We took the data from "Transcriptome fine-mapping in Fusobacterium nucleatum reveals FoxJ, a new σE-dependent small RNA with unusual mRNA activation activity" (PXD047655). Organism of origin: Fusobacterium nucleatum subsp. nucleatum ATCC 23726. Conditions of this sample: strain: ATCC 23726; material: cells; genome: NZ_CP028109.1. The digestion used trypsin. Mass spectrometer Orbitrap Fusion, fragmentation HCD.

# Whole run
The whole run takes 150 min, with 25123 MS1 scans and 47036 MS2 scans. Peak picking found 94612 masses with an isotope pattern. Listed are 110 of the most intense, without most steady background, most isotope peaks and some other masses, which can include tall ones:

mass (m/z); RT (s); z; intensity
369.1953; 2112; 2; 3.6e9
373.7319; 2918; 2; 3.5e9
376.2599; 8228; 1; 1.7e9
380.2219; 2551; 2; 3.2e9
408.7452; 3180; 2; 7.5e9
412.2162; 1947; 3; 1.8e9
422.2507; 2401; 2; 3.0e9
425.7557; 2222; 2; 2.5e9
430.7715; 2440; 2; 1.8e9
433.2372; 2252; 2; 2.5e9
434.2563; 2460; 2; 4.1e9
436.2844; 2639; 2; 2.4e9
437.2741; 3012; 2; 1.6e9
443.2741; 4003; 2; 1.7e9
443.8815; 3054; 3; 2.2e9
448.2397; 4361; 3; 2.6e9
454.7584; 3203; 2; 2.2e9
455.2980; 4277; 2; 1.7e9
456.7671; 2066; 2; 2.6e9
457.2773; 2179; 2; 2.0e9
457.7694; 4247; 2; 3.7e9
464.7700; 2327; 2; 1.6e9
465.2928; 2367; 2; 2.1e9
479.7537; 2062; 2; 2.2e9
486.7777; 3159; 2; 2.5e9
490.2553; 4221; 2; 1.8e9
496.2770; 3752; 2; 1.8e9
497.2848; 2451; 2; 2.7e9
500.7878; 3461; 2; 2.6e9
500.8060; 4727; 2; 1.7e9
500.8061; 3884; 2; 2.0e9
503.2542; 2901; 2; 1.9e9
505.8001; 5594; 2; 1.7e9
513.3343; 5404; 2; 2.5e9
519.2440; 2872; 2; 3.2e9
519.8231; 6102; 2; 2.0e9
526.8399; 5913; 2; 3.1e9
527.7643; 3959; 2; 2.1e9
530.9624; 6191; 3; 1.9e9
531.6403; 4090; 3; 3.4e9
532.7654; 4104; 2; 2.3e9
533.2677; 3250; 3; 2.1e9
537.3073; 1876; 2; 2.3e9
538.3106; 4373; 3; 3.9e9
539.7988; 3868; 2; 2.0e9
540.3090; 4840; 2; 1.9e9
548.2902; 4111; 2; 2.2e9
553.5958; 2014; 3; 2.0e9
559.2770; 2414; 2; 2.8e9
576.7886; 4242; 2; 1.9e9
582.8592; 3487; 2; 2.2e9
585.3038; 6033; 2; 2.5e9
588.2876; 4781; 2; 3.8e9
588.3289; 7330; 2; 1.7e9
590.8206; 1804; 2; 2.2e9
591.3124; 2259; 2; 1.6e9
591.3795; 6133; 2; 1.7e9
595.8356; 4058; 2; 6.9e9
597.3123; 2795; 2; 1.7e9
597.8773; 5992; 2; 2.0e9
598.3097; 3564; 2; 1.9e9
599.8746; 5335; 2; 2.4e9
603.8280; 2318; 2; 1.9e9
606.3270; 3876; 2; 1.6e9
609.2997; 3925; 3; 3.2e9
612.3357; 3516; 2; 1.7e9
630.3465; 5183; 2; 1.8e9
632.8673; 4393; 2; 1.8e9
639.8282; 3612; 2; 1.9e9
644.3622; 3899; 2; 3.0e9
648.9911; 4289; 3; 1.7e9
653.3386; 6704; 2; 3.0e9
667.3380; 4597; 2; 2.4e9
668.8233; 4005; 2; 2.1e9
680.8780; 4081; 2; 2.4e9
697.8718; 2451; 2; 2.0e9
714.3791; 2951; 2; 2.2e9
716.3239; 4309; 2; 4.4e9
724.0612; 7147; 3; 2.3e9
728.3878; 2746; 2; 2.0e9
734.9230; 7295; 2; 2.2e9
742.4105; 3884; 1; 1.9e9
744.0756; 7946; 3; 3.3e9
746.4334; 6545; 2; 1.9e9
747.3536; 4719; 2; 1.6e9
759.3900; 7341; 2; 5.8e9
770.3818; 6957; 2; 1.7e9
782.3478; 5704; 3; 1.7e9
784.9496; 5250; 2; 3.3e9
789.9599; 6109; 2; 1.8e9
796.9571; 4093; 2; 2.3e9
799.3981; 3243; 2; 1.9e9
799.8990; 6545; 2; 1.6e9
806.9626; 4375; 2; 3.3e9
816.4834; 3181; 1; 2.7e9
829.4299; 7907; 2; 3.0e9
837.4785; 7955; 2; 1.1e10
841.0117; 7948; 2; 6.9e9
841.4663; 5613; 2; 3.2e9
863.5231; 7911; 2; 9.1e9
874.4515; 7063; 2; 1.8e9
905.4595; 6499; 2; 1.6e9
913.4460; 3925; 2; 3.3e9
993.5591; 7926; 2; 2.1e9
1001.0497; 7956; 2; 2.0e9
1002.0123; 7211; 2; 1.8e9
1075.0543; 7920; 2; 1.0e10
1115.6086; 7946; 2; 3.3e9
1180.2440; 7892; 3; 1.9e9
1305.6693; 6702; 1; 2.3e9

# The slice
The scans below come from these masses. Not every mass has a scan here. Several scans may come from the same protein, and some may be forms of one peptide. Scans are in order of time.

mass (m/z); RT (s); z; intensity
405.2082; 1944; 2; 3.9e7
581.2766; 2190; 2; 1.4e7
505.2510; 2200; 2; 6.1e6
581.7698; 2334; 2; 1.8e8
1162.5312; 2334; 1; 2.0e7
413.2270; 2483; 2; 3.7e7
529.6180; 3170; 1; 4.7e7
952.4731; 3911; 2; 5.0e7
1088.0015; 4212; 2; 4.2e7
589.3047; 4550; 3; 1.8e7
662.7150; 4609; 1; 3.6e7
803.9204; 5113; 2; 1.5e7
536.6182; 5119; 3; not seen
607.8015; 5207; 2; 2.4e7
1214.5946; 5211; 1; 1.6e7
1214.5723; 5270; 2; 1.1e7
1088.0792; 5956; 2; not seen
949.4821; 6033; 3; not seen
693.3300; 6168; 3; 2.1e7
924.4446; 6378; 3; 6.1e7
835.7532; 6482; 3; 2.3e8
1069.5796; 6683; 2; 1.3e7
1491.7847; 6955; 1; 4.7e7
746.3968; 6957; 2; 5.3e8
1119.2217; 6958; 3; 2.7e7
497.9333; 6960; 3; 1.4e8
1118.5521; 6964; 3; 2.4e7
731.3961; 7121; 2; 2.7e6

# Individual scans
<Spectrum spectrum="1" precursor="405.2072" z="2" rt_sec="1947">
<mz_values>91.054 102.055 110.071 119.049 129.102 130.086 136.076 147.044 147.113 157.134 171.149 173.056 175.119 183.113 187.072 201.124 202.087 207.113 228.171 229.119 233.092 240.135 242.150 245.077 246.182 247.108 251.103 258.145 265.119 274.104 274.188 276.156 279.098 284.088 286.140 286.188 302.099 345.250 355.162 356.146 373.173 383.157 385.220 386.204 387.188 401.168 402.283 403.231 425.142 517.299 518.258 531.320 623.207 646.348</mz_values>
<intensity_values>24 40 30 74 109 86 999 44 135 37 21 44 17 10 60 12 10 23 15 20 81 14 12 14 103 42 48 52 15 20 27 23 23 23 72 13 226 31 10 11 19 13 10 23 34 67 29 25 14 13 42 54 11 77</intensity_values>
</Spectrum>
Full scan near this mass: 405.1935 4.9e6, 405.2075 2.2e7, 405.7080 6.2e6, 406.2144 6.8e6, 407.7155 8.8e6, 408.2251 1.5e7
Putative peptide: YDGEVVK
Conf.: very strong
What each peak is: imm E (102.055), y1-H2O (129.102), y1-NH3 (130.086), imm Y (136.076), y1 (147.113), int. DG (173.056), int. GE (187.072), int. EV-CO (201.124), y2-H2O (228.171), int. EV (229.119), y2 (246.182), a2 (251.103), b2 (279.098), int. DGE-H2O (284.088), int. GEV (286.140), int. DGE (302.099), y3 (345.250), int. DGEV (401.168), y5 (531.320), y6 (646.348)

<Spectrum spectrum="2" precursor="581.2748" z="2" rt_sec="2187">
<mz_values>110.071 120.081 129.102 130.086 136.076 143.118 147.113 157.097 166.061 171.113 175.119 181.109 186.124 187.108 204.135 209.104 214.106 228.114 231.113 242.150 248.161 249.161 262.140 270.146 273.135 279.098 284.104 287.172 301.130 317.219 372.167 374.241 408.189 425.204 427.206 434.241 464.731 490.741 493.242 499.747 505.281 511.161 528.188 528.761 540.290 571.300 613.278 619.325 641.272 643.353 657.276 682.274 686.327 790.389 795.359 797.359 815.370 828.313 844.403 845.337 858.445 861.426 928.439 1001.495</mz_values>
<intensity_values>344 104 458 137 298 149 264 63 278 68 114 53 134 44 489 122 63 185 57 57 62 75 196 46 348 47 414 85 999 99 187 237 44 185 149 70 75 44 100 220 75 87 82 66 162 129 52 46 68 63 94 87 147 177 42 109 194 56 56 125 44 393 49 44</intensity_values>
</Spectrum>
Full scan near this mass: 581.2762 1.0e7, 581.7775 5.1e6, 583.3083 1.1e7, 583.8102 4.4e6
Putative peptide: YHAGNNMGIGK
Conf.: very strong
What each peak is: imm H (110.071), y1-H2O (129.102), y1-NH3 (130.086), imm Y (136.076), int. GI-CO (143.118), y1 (147.113), int. GI (171.113), int. HA-CO (181.109), y2-H2O (186.124), y2-NH3 (187.108), y2 (204.135), int. HA (209.104), a2 (273.135), b2 (301.130), y3 (317.219), b3 (372.167), y4 (374.241), y10²⁺ (499.747), y5 (505.281), y6 (619.325), b6 (657.276), y8 (790.389), b8-NH3 (828.313), y9-NH3 (844.403), b8 (845.337), y9 (861.426)

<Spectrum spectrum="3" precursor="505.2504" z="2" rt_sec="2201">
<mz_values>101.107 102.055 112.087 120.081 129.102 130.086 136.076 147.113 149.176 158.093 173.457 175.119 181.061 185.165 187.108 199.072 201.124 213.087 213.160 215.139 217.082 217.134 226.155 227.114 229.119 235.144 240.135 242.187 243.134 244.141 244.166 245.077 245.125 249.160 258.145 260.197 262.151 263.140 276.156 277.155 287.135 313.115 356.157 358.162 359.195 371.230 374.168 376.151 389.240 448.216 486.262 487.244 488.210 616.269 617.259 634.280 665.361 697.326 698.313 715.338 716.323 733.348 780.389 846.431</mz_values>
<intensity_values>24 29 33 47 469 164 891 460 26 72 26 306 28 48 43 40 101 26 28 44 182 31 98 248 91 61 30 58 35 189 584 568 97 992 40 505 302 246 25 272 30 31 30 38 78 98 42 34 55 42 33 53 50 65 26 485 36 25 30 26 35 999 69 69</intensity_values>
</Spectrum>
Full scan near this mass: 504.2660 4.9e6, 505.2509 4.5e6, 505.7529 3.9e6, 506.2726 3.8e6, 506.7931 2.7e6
Putative peptide: YIVEGGSER
Conf.: very strong
What each peak is: imm E (102.055), imm R-NH3 (112.087), imm Y (136.076), y1-NH3 (158.093), y1 (175.119), int. IV-CO (185.165), int. SE-H2O (199.072), int. VE-CO (201.124), int. IV (213.160), int. SE (217.082), int. VE (229.119), a2 (249.160), b2 (277.155), y2-NH3 (287.135), y3-NH3 (374.168), y4 (448.216), y5-NH3 (488.210), y6-H2O (616.269), y6-NH3 (617.259), y6 (634.280), y7-H2O (715.338), y7-NH3 (716.323), y7 (733.348), y8 (846.431)

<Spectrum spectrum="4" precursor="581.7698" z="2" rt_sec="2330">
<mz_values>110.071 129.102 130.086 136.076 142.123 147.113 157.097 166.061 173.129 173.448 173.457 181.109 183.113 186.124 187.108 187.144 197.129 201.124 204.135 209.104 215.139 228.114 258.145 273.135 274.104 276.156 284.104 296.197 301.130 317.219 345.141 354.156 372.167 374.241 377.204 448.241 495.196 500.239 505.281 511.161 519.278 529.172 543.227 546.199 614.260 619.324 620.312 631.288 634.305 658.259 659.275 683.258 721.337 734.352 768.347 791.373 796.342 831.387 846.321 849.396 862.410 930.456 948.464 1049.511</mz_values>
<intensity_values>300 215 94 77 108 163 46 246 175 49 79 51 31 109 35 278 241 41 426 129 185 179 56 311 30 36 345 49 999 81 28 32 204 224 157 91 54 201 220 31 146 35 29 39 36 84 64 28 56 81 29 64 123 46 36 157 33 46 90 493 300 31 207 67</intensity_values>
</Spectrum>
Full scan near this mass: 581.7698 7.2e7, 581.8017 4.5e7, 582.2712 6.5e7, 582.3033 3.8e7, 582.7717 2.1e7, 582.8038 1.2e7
Relative to scan 2, the neutral mass is about 0.99 Da heavier. Recurring here: scan 2's b2, b3, y1, y2, y3, y4 and y5. Shifted by that mass: scan 2's b6 to 658.259, b8 to 846.321, y6 to 620.312, y8 to 791.373, y9 to 862.410.
Putative peptide: YHAGNN[Deamidated]MGIGK
Conf.: strong
Also possible: YHAGN[Deamidated]NMGIGK (very weak)
Same sequence; the site is what is uncertain.
What each peak is (first sequence): imm H (110.071), y1-H2O (129.102), y1-NH3 (130.086), imm Y (136.076), y1 (147.113), int. HA-CO (181.109), y2-H2O (186.124), y2-NH3 (187.108), y2 (204.135), int. HA (209.104), a2 (273.135), b2 (301.130), y3 (317.219), b3-H2O (354.156), b3 (372.167), y4 (374.241), y10²⁺ (500.239), y5 (505.281), b5 (543.227), y6 (620.312), b6 (658.259), y7 (734.352), y8 (791.373), b8 (846.321), y9 (862.410)

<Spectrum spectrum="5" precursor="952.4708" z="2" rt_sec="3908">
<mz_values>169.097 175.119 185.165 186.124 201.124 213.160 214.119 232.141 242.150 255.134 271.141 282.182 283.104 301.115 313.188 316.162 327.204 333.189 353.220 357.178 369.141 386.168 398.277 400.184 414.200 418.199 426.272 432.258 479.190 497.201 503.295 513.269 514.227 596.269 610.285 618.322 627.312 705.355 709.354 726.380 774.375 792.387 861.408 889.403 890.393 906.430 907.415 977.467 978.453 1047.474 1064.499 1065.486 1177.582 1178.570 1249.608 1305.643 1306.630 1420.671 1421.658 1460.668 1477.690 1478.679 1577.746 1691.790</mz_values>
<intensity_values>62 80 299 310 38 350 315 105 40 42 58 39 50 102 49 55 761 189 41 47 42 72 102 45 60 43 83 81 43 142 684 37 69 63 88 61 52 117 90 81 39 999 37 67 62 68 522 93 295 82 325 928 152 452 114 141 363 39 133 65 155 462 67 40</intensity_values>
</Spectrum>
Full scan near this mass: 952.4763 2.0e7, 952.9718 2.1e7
Putative peptide: unassigned
Seems to contain ions of: IVNVGDGAISANSSDAVTGR (2+, m/z 951.98): y1 (175.119), b2 (213.160), y2 (232.141), b3 (327.204), y3 (333.189), b4 (426.272), y4 (432.258), y5 (503.295), y6 (618.322), y7 (705.355), b8 (726.380), y8 (792.387), y9 (906.430), y10 (977.467), y11 (1064.499), y12 (1177.582), y14 (1305.643), y15 (1420.671), y16 (1477.690)

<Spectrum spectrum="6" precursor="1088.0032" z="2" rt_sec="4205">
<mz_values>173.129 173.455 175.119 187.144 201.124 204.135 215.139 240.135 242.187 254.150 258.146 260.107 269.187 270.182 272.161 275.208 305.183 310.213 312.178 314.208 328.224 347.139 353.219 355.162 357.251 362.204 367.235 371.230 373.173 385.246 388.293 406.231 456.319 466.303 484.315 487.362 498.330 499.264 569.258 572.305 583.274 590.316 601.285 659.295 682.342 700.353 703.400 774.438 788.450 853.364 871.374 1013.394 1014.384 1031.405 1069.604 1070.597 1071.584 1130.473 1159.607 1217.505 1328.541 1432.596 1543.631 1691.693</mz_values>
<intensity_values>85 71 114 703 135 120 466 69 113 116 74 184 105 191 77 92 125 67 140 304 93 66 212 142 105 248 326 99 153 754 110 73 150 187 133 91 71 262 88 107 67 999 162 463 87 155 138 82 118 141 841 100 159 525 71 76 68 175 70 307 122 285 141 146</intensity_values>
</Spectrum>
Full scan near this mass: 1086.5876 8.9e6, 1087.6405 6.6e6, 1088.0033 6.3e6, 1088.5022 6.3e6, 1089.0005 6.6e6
Putative peptide: TILGVMQSQSVC[Carbamidomethyl]PDC[Carbamidomethyl]HGTGK
Conf.: very strong
What each peak is: a2 (187.144), y2 (204.135), b2 (215.139), int. MQ (260.107), int. LGV (270.182), y3 (305.183), b3-H2O (310.213), b3 (328.224), int. MQS (347.139), a4 (357.251), y4 (362.204), b4-H2O (367.235), b4 (385.246), a5 (456.319), b5-H2O (466.303), b5 (484.315), y5 (499.264), y6 (659.295), y8-H2O (853.364), y8 (871.374), y9-H2O (1013.394), y9-NH3 (1014.384), y9 (1031.405), y10 (1130.473), y11 (1217.505), y12-NH3 (1328.541), y13 (1432.596), y14-NH3 (1543.631), y15 (1691.693)

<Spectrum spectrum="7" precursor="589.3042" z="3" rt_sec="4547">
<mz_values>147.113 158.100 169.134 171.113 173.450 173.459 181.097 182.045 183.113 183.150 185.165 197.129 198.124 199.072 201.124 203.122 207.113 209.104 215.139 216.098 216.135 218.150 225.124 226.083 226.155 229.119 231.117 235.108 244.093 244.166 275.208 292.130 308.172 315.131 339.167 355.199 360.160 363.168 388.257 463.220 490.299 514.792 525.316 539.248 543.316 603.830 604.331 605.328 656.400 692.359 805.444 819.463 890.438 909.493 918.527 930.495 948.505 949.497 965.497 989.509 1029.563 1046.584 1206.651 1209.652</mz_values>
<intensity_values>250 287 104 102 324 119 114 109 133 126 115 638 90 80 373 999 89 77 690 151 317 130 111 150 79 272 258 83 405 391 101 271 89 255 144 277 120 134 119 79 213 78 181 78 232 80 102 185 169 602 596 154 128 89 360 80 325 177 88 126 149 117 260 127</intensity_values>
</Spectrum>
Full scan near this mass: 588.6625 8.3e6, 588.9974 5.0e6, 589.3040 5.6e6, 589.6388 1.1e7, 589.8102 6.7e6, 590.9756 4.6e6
Putative peptide: EINEAYQILSDSQKK
Conf.: very strong
What each peak is: y1 (147.113), a2 (215.139), b2-H2O (225.124), y2 (275.208), int. NEA (315.131), b3-H2O (339.167), int. AYQ (363.168), y4 (490.299), y9-H2O²⁺ (514.792), b5-H2O (539.248), y5 (605.328), y6 (692.359), y7 (805.444), y8 (918.527), y9-NH3 (1029.563), y9 (1046.584), y10 (1209.652)
Likely also present: MVEYLGIEPK (2+, m/z 589.81): b2 (231.117), y2 (244.166), b3 (360.160), y5 (543.316), y6 (656.400), y7 (819.463), y8 (948.505)

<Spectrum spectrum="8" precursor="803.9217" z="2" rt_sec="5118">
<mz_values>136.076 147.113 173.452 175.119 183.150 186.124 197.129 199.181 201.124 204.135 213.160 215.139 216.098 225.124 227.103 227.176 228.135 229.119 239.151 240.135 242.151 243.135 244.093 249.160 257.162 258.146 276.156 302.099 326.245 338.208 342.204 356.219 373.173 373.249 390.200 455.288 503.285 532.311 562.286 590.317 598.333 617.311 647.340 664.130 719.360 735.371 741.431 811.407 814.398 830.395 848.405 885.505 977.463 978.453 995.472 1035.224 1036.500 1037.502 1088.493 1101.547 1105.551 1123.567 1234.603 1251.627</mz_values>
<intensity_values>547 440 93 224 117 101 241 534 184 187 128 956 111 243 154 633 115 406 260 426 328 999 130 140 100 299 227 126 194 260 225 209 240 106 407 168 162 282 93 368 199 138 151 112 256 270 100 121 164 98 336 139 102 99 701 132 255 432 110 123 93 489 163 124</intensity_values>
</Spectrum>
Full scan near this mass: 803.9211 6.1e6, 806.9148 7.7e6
Putative peptide: ELLQKFEESLNEK
Conf.: very strong
What each peak is: y1 (147.113), int. LL-CO (199.181), int. SL (201.124), a2 (215.139), int. NE-CO (216.098), b2-H2O (225.124), int. LL (227.176), int. LN (228.135), int. LQ (242.151), b2 (243.135), int. NE (244.093), int. QK (257.162), y2-H2O (258.146), y2 (276.156), b3-H2O (338.208), b3 (356.219), y3-NH3 (373.173), y3 (390.200), y4 (503.285), y9²⁺ (562.286), y5 (590.317), y10-H2O²⁺ (617.311), y6 (719.360), b6-H2O (741.431), y7-H2O (830.395), y7 (848.405), y8-H2O (977.463), y8-NH3 (978.453), y8 (995.472), y9-H2O (1105.551), y9 (1123.567), y10-NH3 (1234.603), y10 (1251.627)

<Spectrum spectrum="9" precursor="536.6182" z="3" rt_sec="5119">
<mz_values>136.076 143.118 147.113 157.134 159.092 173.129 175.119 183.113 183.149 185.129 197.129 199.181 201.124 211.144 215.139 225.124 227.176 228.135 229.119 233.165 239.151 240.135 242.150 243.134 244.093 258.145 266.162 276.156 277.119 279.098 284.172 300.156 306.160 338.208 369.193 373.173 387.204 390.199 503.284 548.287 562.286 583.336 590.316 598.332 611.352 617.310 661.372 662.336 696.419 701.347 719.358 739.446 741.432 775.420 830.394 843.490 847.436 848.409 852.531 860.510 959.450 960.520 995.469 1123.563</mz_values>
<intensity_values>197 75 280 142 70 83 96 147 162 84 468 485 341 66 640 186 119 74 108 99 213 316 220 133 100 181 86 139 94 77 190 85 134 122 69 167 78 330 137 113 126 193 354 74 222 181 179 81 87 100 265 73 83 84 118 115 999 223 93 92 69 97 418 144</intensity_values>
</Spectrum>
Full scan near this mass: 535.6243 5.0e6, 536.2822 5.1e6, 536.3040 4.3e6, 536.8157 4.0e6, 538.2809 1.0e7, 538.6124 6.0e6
Putative peptide: ELLQKFEESLNEK isolated at M+1
Conf.: very strong
What each peak is: y1 (147.113), a2 (215.139), b2-H2O (225.124), b2 (243.134), y2-H2O (258.145), y2 (276.156), b3-H2O (338.208), y3-NH3 (373.173), y3 (390.199), y4 (503.284), y9²⁺ (562.286), y5 (590.316), y10-H2O²⁺ (617.310), y6-H2O (701.347), y6 (719.358), b6-H2O (741.432), y7-H2O (830.394), y7 (848.409), y8 (995.469), y9 (1123.563)

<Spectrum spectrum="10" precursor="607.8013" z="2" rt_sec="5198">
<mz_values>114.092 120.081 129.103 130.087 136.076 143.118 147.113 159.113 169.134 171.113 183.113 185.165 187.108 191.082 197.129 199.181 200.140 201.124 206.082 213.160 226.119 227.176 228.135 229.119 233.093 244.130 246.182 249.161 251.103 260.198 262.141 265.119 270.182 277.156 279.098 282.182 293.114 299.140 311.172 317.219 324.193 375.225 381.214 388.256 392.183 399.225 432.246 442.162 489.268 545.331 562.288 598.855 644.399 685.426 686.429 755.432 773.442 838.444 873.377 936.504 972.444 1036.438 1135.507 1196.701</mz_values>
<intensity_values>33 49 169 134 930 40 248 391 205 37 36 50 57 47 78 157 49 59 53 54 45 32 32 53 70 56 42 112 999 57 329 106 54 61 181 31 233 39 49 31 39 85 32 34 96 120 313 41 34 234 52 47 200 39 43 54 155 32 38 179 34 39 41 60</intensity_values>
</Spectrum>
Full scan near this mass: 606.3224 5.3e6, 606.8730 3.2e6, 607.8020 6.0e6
Putative peptide: DYYEVLGIDK
Conf.: very strong
What each peak is: y1-H2O (129.103), y1-NH3 (130.087), imm Y (136.076), int. LG-CO (143.118), y1 (147.113), int. LG (171.113), int. VL-CO (185.165), int. EV-CO (201.124), int. VL (213.160), int. EV (229.119), y2-H2O (244.130), a2 (251.103), y2 (262.141), int. YE-CO (265.119), int. VLG (270.182), b2 (279.098), int. YE (293.114), y3 (375.225), int. YEV (392.183), int. EVLG (399.225), y4 (432.246), b3 (442.162), y5 (545.331), y6 (644.399), y7-H2O (755.432), y7 (773.442), y8 (936.504)

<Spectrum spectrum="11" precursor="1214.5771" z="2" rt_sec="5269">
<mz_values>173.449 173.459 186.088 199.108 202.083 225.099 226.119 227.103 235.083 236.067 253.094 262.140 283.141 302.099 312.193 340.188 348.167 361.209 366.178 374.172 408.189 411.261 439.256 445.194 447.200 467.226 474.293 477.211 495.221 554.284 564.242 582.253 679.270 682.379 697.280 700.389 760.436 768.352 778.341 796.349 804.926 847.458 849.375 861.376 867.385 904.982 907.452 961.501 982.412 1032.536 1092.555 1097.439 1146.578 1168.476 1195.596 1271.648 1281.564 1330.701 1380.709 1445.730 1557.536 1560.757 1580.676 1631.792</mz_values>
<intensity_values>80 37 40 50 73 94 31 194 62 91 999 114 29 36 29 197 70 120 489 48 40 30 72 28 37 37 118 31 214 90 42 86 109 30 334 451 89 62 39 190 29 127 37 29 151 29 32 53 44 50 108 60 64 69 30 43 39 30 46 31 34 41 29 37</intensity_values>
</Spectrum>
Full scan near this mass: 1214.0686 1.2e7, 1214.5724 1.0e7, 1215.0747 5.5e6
Putative peptide: no confident match

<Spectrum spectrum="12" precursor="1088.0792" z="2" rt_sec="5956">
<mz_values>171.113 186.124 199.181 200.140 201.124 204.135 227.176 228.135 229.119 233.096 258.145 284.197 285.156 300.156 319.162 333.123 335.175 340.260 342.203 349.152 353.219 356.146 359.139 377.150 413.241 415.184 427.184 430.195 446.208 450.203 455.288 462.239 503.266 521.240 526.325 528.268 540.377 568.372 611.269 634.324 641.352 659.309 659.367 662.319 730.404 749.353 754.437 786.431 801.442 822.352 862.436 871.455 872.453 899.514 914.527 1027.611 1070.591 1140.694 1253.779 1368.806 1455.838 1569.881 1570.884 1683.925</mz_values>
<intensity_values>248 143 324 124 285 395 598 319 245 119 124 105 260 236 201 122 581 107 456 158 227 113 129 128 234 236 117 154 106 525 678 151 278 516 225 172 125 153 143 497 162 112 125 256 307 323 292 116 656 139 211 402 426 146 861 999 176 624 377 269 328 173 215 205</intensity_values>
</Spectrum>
Putative peptide: none found

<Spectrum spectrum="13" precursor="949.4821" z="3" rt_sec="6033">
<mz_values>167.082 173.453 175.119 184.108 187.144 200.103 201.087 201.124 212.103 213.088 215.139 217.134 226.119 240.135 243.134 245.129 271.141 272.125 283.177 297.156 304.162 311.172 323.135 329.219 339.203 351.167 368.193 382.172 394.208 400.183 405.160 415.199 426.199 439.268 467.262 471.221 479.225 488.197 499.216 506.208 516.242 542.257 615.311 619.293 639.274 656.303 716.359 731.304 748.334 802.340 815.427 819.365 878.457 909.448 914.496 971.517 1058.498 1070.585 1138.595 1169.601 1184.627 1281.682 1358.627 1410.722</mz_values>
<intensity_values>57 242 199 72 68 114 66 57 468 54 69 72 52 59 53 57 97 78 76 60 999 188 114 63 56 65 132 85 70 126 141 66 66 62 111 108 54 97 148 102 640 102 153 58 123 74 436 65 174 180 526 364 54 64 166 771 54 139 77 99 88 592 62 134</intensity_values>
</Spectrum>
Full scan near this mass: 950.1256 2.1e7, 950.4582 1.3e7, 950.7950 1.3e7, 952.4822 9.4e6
Putative peptide: unidentified
Seems to contain ions of: AGAAEAANYPFC[Carbamidomethyl]TIEPNVGVVTVPDER (3+, m/z 949.79): y1 (175.119), b3 (200.103), b4 (271.141), y2 (304.162), b5 (400.183), b6 (471.221), y4 (516.242), b7 (542.257), y5 (615.311), b8 (656.303), y6 (716.359), y7 (815.427), b9 (819.365), y8 (914.496), y9 (971.517), y10 (1070.585), y11 (1184.627), y12 (1281.682), y13 (1410.722)

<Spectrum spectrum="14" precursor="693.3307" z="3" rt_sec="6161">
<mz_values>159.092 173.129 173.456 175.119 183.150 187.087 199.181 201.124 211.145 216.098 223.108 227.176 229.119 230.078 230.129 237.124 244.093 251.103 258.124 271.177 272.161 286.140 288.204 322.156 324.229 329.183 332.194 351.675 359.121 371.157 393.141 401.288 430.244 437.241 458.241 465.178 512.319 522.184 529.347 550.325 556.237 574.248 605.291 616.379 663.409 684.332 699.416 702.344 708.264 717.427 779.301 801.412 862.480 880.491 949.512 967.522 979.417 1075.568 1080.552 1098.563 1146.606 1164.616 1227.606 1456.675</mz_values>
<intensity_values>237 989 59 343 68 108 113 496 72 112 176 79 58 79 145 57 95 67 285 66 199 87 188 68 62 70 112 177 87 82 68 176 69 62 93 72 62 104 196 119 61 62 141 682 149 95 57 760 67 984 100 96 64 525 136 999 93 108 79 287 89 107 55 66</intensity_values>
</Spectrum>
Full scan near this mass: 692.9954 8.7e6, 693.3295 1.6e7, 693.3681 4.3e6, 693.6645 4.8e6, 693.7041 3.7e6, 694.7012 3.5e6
Putative peptide: unassigned
Seems to contain ions of: TVAWYDNEMSYTSQLIR (3+, m/z 693.00): y1 (175.119), b2 (201.124), b3 (272.161), y2 (288.204), y3 (401.288), b4 (458.241), y4 (529.347), y5 (616.379), y6 (717.427), y7 (880.491), y8 (967.522), b8 (979.417), y9 (1098.563), y10 (1227.606), y12 (1456.675)

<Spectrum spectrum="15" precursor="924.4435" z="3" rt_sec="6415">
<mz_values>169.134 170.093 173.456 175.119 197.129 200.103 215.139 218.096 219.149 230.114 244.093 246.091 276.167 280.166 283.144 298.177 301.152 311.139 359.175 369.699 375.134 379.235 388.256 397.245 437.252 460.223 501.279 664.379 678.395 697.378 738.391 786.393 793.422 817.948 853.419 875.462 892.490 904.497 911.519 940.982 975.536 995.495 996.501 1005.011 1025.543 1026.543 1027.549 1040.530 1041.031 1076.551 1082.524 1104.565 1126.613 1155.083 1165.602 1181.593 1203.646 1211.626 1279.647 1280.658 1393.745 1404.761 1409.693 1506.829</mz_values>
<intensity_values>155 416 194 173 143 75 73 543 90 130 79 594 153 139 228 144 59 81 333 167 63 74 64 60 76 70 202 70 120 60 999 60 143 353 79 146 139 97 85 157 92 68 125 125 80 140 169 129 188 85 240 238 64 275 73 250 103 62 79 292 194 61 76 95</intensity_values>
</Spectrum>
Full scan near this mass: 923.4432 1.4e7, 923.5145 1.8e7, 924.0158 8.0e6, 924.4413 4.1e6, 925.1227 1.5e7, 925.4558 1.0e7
Putative peptide: no confident match

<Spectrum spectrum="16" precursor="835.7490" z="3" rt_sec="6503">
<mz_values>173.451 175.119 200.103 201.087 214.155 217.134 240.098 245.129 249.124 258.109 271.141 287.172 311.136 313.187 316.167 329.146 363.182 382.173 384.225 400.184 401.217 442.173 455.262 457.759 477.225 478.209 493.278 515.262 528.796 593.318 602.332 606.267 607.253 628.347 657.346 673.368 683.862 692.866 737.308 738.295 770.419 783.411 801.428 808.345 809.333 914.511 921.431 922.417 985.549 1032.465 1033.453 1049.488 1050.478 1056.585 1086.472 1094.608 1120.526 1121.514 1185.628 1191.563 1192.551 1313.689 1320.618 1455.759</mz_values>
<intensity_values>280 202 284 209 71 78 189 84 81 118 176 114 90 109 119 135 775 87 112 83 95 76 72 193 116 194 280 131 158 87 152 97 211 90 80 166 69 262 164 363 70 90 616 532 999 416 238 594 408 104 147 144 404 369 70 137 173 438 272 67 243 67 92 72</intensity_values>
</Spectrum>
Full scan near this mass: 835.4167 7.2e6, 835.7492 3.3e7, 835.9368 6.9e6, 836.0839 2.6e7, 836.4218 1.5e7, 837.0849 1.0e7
Putative peptide: unknown
Seems to contain ions of: KGTPFAAQIAAEQAAQIAMENGMR (3+, m/z 835.42): y1 (175.119), b3 (287.172), y3 (363.182), b4 (384.225), y4 (477.225), b6 (602.332), y5 (606.267), b7 (673.368), y6 (737.308), b8 (801.428), y7 (808.345), b9 (914.511), y8 (921.431), b10 (985.549), y9 (1049.488), b11 (1056.585), y10 (1120.526), b12 (1185.628), y11 (1191.563), b13 (1313.689), b15 (1455.759)

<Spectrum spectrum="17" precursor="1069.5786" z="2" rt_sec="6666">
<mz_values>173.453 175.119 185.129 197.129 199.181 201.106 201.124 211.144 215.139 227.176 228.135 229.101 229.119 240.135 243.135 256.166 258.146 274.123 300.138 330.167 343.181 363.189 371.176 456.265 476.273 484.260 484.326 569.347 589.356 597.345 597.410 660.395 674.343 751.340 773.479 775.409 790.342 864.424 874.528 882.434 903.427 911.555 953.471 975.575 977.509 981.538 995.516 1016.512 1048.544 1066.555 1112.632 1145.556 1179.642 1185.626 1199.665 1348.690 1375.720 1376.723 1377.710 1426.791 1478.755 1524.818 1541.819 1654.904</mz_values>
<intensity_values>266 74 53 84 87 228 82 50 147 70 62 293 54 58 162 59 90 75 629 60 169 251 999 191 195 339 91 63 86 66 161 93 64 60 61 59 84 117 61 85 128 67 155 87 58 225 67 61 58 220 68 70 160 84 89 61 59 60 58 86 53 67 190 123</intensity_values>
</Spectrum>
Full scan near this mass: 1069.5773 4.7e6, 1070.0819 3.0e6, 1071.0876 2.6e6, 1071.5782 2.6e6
Putative peptide: none found

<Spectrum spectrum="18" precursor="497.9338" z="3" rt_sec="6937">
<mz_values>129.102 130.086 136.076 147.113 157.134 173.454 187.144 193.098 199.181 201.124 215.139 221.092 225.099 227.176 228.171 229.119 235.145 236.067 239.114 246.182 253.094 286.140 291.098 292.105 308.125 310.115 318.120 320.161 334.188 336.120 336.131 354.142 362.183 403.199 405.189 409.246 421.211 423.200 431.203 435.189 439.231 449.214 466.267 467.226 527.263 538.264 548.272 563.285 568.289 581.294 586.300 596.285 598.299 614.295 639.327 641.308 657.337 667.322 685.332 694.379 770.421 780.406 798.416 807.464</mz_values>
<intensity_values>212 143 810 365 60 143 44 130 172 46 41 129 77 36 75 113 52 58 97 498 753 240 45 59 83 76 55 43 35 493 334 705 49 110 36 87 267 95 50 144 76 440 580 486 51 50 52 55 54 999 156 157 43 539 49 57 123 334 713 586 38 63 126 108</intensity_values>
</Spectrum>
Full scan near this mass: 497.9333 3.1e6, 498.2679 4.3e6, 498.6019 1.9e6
Putative peptide: DHTLFALIDGYVK
Conf.: very strong
What each peak is: y1-H2O (129.102), y1-NH3 (130.086), imm Y (136.076), y1 (147.113), int. TL-CO (187.144), int. GY-CO (193.098), int. LI-CO (199.181), int. ID-CO (201.124), int. TL (215.139), int. GY (221.092), a2 (225.099), int. LI (227.176), y2-H2O (228.171), int. ID (229.119), int. HT (239.114), y2 (246.182), b2 (253.094), int. IDG (286.140), int. GYV (320.161), int. DGY (336.120), b3-H2O (336.131), b3 (354.142), y3 (409.246), int. DGYV (435.189), a4 (439.231), b4-H2O (449.214), y4 (466.267), b4 (467.226), y5-H2O (563.285), y5 (581.294), a5 (586.300), b5-H2O (596.285), b5 (614.295), a6 (657.337), b6-H2O (667.322), b6 (685.332), y6 (694.379), a7 (770.421), b7-H2O (780.406), b7 (798.416), y7 (807.464)

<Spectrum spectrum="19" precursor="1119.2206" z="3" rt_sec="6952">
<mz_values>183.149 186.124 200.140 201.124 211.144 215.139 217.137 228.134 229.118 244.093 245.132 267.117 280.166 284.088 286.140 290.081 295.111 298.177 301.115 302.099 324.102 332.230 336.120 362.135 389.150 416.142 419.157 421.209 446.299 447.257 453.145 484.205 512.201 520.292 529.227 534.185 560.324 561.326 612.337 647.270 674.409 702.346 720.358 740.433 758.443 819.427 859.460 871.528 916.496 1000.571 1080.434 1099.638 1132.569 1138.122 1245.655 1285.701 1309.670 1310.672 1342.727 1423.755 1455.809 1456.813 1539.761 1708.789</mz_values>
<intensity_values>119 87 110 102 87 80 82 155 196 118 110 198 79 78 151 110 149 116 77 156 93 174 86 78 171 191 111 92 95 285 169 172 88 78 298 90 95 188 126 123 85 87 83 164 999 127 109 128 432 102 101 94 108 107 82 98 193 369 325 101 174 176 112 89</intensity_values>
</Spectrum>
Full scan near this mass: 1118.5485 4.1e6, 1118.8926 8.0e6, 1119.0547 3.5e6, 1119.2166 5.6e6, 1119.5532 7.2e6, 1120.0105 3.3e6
Putative peptide: DGENLYC[Carbamidomethyl]EVPISYSTAVLGGEVEIPTLN[Deamidated]GKK isolated at M+2
Conf.: strong
What each peak is: int. LGG (228.134), int. GGE (244.093), int. PIS-H2O (280.166), b3-H2O (284.088), int. GEV (286.140), int. PIS (298.177), int. GEN (301.115), b3 (302.099), y3 (332.230), int. C[Carbamidomethyl]EV (389.150), b4 (416.142), y4 (447.257), int. YC[Carbamidomethyl]E (453.145), b5-NH3 (512.201), b5 (529.227), int. PTLN[Deamidated]GK (612.337), y7-H2O (740.433), y7 (758.443), y8 (871.528), y9 (1000.571), b9 (1080.434), y10 (1099.638), y12 (1285.701), y13 (1342.727), y14 (1455.809), y14 isotope (1456.813)

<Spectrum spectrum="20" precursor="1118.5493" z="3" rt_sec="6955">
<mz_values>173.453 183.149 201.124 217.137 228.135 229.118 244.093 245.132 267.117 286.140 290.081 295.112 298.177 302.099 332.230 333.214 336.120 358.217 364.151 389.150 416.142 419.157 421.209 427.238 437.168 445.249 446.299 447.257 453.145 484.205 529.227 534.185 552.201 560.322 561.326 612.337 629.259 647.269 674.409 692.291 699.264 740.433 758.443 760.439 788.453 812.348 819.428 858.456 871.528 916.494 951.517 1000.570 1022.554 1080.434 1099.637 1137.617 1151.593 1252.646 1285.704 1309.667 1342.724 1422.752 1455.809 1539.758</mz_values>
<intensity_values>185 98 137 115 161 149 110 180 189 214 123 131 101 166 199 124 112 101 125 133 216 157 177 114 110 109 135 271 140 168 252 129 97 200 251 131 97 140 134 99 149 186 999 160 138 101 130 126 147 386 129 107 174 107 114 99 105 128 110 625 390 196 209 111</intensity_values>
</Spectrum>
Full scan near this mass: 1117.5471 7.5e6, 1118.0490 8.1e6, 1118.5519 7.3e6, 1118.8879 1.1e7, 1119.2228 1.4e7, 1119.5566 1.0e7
Putative peptide: DGENLYC[Carbamidomethyl]EVPISYSTAVLGGEVEIPTLN[Deamidated]GKK
Conf.: moderate
What each peak is: int. LGG (228.135), int. GGE (244.093), int. GEV (286.140), int. PIS (298.177), b3 (302.099), y3 (332.230), int. C[Carbamidomethyl]EV (389.150), b4 (416.142), y4 (447.257), int. YC[Carbamidomethyl]E (453.145), b5 (529.227), int. PTLN[Deamidated]GK (612.337), b6 (692.291), y7-H2O (740.433), y7 (758.443), y8 (871.528), y9 (1000.570), b9 (1080.434), y10 (1099.637), y22²⁺ (1137.617), y12 (1285.704), y13 (1342.724), y14 (1455.809)

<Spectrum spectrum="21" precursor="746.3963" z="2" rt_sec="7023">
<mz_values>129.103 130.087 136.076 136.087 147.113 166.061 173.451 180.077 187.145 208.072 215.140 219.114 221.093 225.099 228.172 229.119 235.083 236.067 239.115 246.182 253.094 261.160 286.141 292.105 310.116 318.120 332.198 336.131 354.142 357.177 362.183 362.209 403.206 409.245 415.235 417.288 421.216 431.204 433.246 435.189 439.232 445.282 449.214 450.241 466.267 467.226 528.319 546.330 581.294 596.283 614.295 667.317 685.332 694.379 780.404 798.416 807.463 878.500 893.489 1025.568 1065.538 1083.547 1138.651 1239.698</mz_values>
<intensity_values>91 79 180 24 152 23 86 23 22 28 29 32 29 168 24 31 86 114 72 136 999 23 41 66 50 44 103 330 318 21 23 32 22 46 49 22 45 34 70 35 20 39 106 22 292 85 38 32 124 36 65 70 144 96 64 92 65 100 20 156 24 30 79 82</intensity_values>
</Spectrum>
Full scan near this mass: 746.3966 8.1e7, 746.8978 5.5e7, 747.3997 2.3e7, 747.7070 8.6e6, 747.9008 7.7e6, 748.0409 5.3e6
Same neutral mass as scan 18, in a different charge state. The peaks in common include that scan's b7, y1, y2, y3, y4, y5, y6 and y7.
Putative peptide: DHTLFALIDGYVK
Conf.: very strong
What each peak is: y1-H2O (129.103), y1-NH3 (130.087), imm Y (136.076), y1 (147.113), int. TL-CO (187.145), int. TL (215.140), int. FA (219.114), int. GY (221.093), a2 (225.099), y2-H2O (228.172), int. ID (229.119), b2-H2O (235.083), int. HT (239.115), y2 (246.182), b2 (253.094), int. LF (261.160), int. IDG (286.141), int. LFA (332.198), b3-H2O (336.131), b3 (354.142), int. TLF (362.209), y3 (409.245), int. TLFA (433.246), int. DGYV (435.189), a4 (439.232), int. LFAL (445.282), b4-H2O (449.214), y4 (466.267), b4 (467.226), y5 (581.294), b5-H2O (596.283), b5 (614.295), b6-H2O (667.317), b6 (685.332), y6 (694.379), b7-H2O (780.404), b7 (798.416), y7 (807.463), y8 (878.500), b8-H2O (893.489), y9 (1025.568), b10-H2O (1065.538), b10 (1083.547), y10 (1138.651), y11 (1239.698)

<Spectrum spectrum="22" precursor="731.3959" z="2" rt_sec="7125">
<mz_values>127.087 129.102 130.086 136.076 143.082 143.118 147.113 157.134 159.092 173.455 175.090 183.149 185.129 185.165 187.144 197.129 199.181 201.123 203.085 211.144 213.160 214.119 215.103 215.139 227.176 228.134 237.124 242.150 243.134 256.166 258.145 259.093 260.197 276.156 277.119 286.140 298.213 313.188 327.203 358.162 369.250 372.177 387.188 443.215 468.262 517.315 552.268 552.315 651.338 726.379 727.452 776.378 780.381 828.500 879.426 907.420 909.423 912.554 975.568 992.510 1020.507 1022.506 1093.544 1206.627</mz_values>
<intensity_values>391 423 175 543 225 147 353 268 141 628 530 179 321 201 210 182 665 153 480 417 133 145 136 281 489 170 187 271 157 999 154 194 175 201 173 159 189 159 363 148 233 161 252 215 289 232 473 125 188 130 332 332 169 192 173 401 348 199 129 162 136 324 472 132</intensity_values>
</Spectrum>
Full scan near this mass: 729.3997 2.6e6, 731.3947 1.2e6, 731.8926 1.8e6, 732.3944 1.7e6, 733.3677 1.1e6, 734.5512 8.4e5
Putative peptide: AALLAIEEVFEEK
Conf.: very strong
What each peak is: y1-H2O (129.102), y1-NH3 (130.086), b2 (143.082), y1 (147.113), b3 (256.166), y2-H2O (258.145), y2 (276.156), int. ALL (298.213), int. EEV (358.162), b4 (369.250), int. IEE (372.177), y3-H2O (387.188), int. AIEE (443.215), y4 (552.268), y5 (651.338), y6 (780.381), y7 (909.423), y8 (1022.506), y9 (1093.544), y10 (1206.627)
Likely also present: RDIPMYMIVYPLQNVITK (3+, m/z 732.06): b6 (776.378), b7 (907.420), y8 (912.554), b8 (1020.507)

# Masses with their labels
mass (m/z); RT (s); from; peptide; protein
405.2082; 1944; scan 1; YDGEVVK; rpmA
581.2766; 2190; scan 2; YHAGNNMGIGK; rpmA
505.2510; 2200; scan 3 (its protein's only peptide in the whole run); YIVEGGSER; ispD (rests on one peptide)
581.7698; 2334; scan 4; YHAGNN[Deamidated]MGIGK (site uncertain); rpmA
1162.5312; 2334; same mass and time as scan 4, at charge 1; YHAGNN[Deamidated]MGIGK (site uncertain); rpmA
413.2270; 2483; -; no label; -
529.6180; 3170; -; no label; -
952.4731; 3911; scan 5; no label; -
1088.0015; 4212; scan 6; TILGVMQSQSVC[Carbamidomethyl]PDC[Carbamidomethyl]HGTGK; dnaJ
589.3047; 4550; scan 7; EINEAYQILSDSQKK; dnaJ
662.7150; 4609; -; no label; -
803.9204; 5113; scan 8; ELLQKFEESLNEK; dnaJ
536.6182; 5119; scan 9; ELLQKFEESLNEK isolated at M+1; dnaJ
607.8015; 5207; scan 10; DYYEVLGIDK; dnaJ
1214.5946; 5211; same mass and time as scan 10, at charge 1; DYYEVLGIDK; dnaJ
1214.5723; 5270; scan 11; no label; -
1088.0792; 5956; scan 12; no label; -
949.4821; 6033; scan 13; no label; -
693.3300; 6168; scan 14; no label; -
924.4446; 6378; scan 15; no label; -
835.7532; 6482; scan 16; no label; -
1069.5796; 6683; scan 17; no label; -
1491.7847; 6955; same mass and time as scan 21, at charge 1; DHTLFALIDGYVK; rpmA
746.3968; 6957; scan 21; DHTLFALIDGYVK; rpmA
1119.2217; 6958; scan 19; DGENLYC[Carbamidomethyl]EVPISYSTAVLGGEVEIPTLN[Deamidated]GKK isolated at M+2; dnaJ
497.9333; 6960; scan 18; DHTLFALIDGYVK; rpmA
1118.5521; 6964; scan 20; DGENLYC[Carbamidomethyl]EVPISYSTAVLGGEVEIPTLN[Deamidated]GKK (uncertain); dnaJ, if the peptide is right
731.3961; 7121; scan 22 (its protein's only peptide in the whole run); AALLAIEEVFEEK; metH (rests on one peptide)

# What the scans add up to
- Scans 1, 2, 4, 18 and 21: 3 peptides of Large ribosomal subunit protein bL27 (rpmA, Q8REI3). These scans cover residues 35-41 and 54-77 of its 94 residues.
- Scans 6, 7, 8, 9, 10 and 19: 5 peptides of Chaperone protein DnaJ (dnaJ, Q8RH03). These scans cover residues 5-14, 54-68, 192-211, 279-309 and 359-371 of its 392 residues. Scan 20 may belong here too.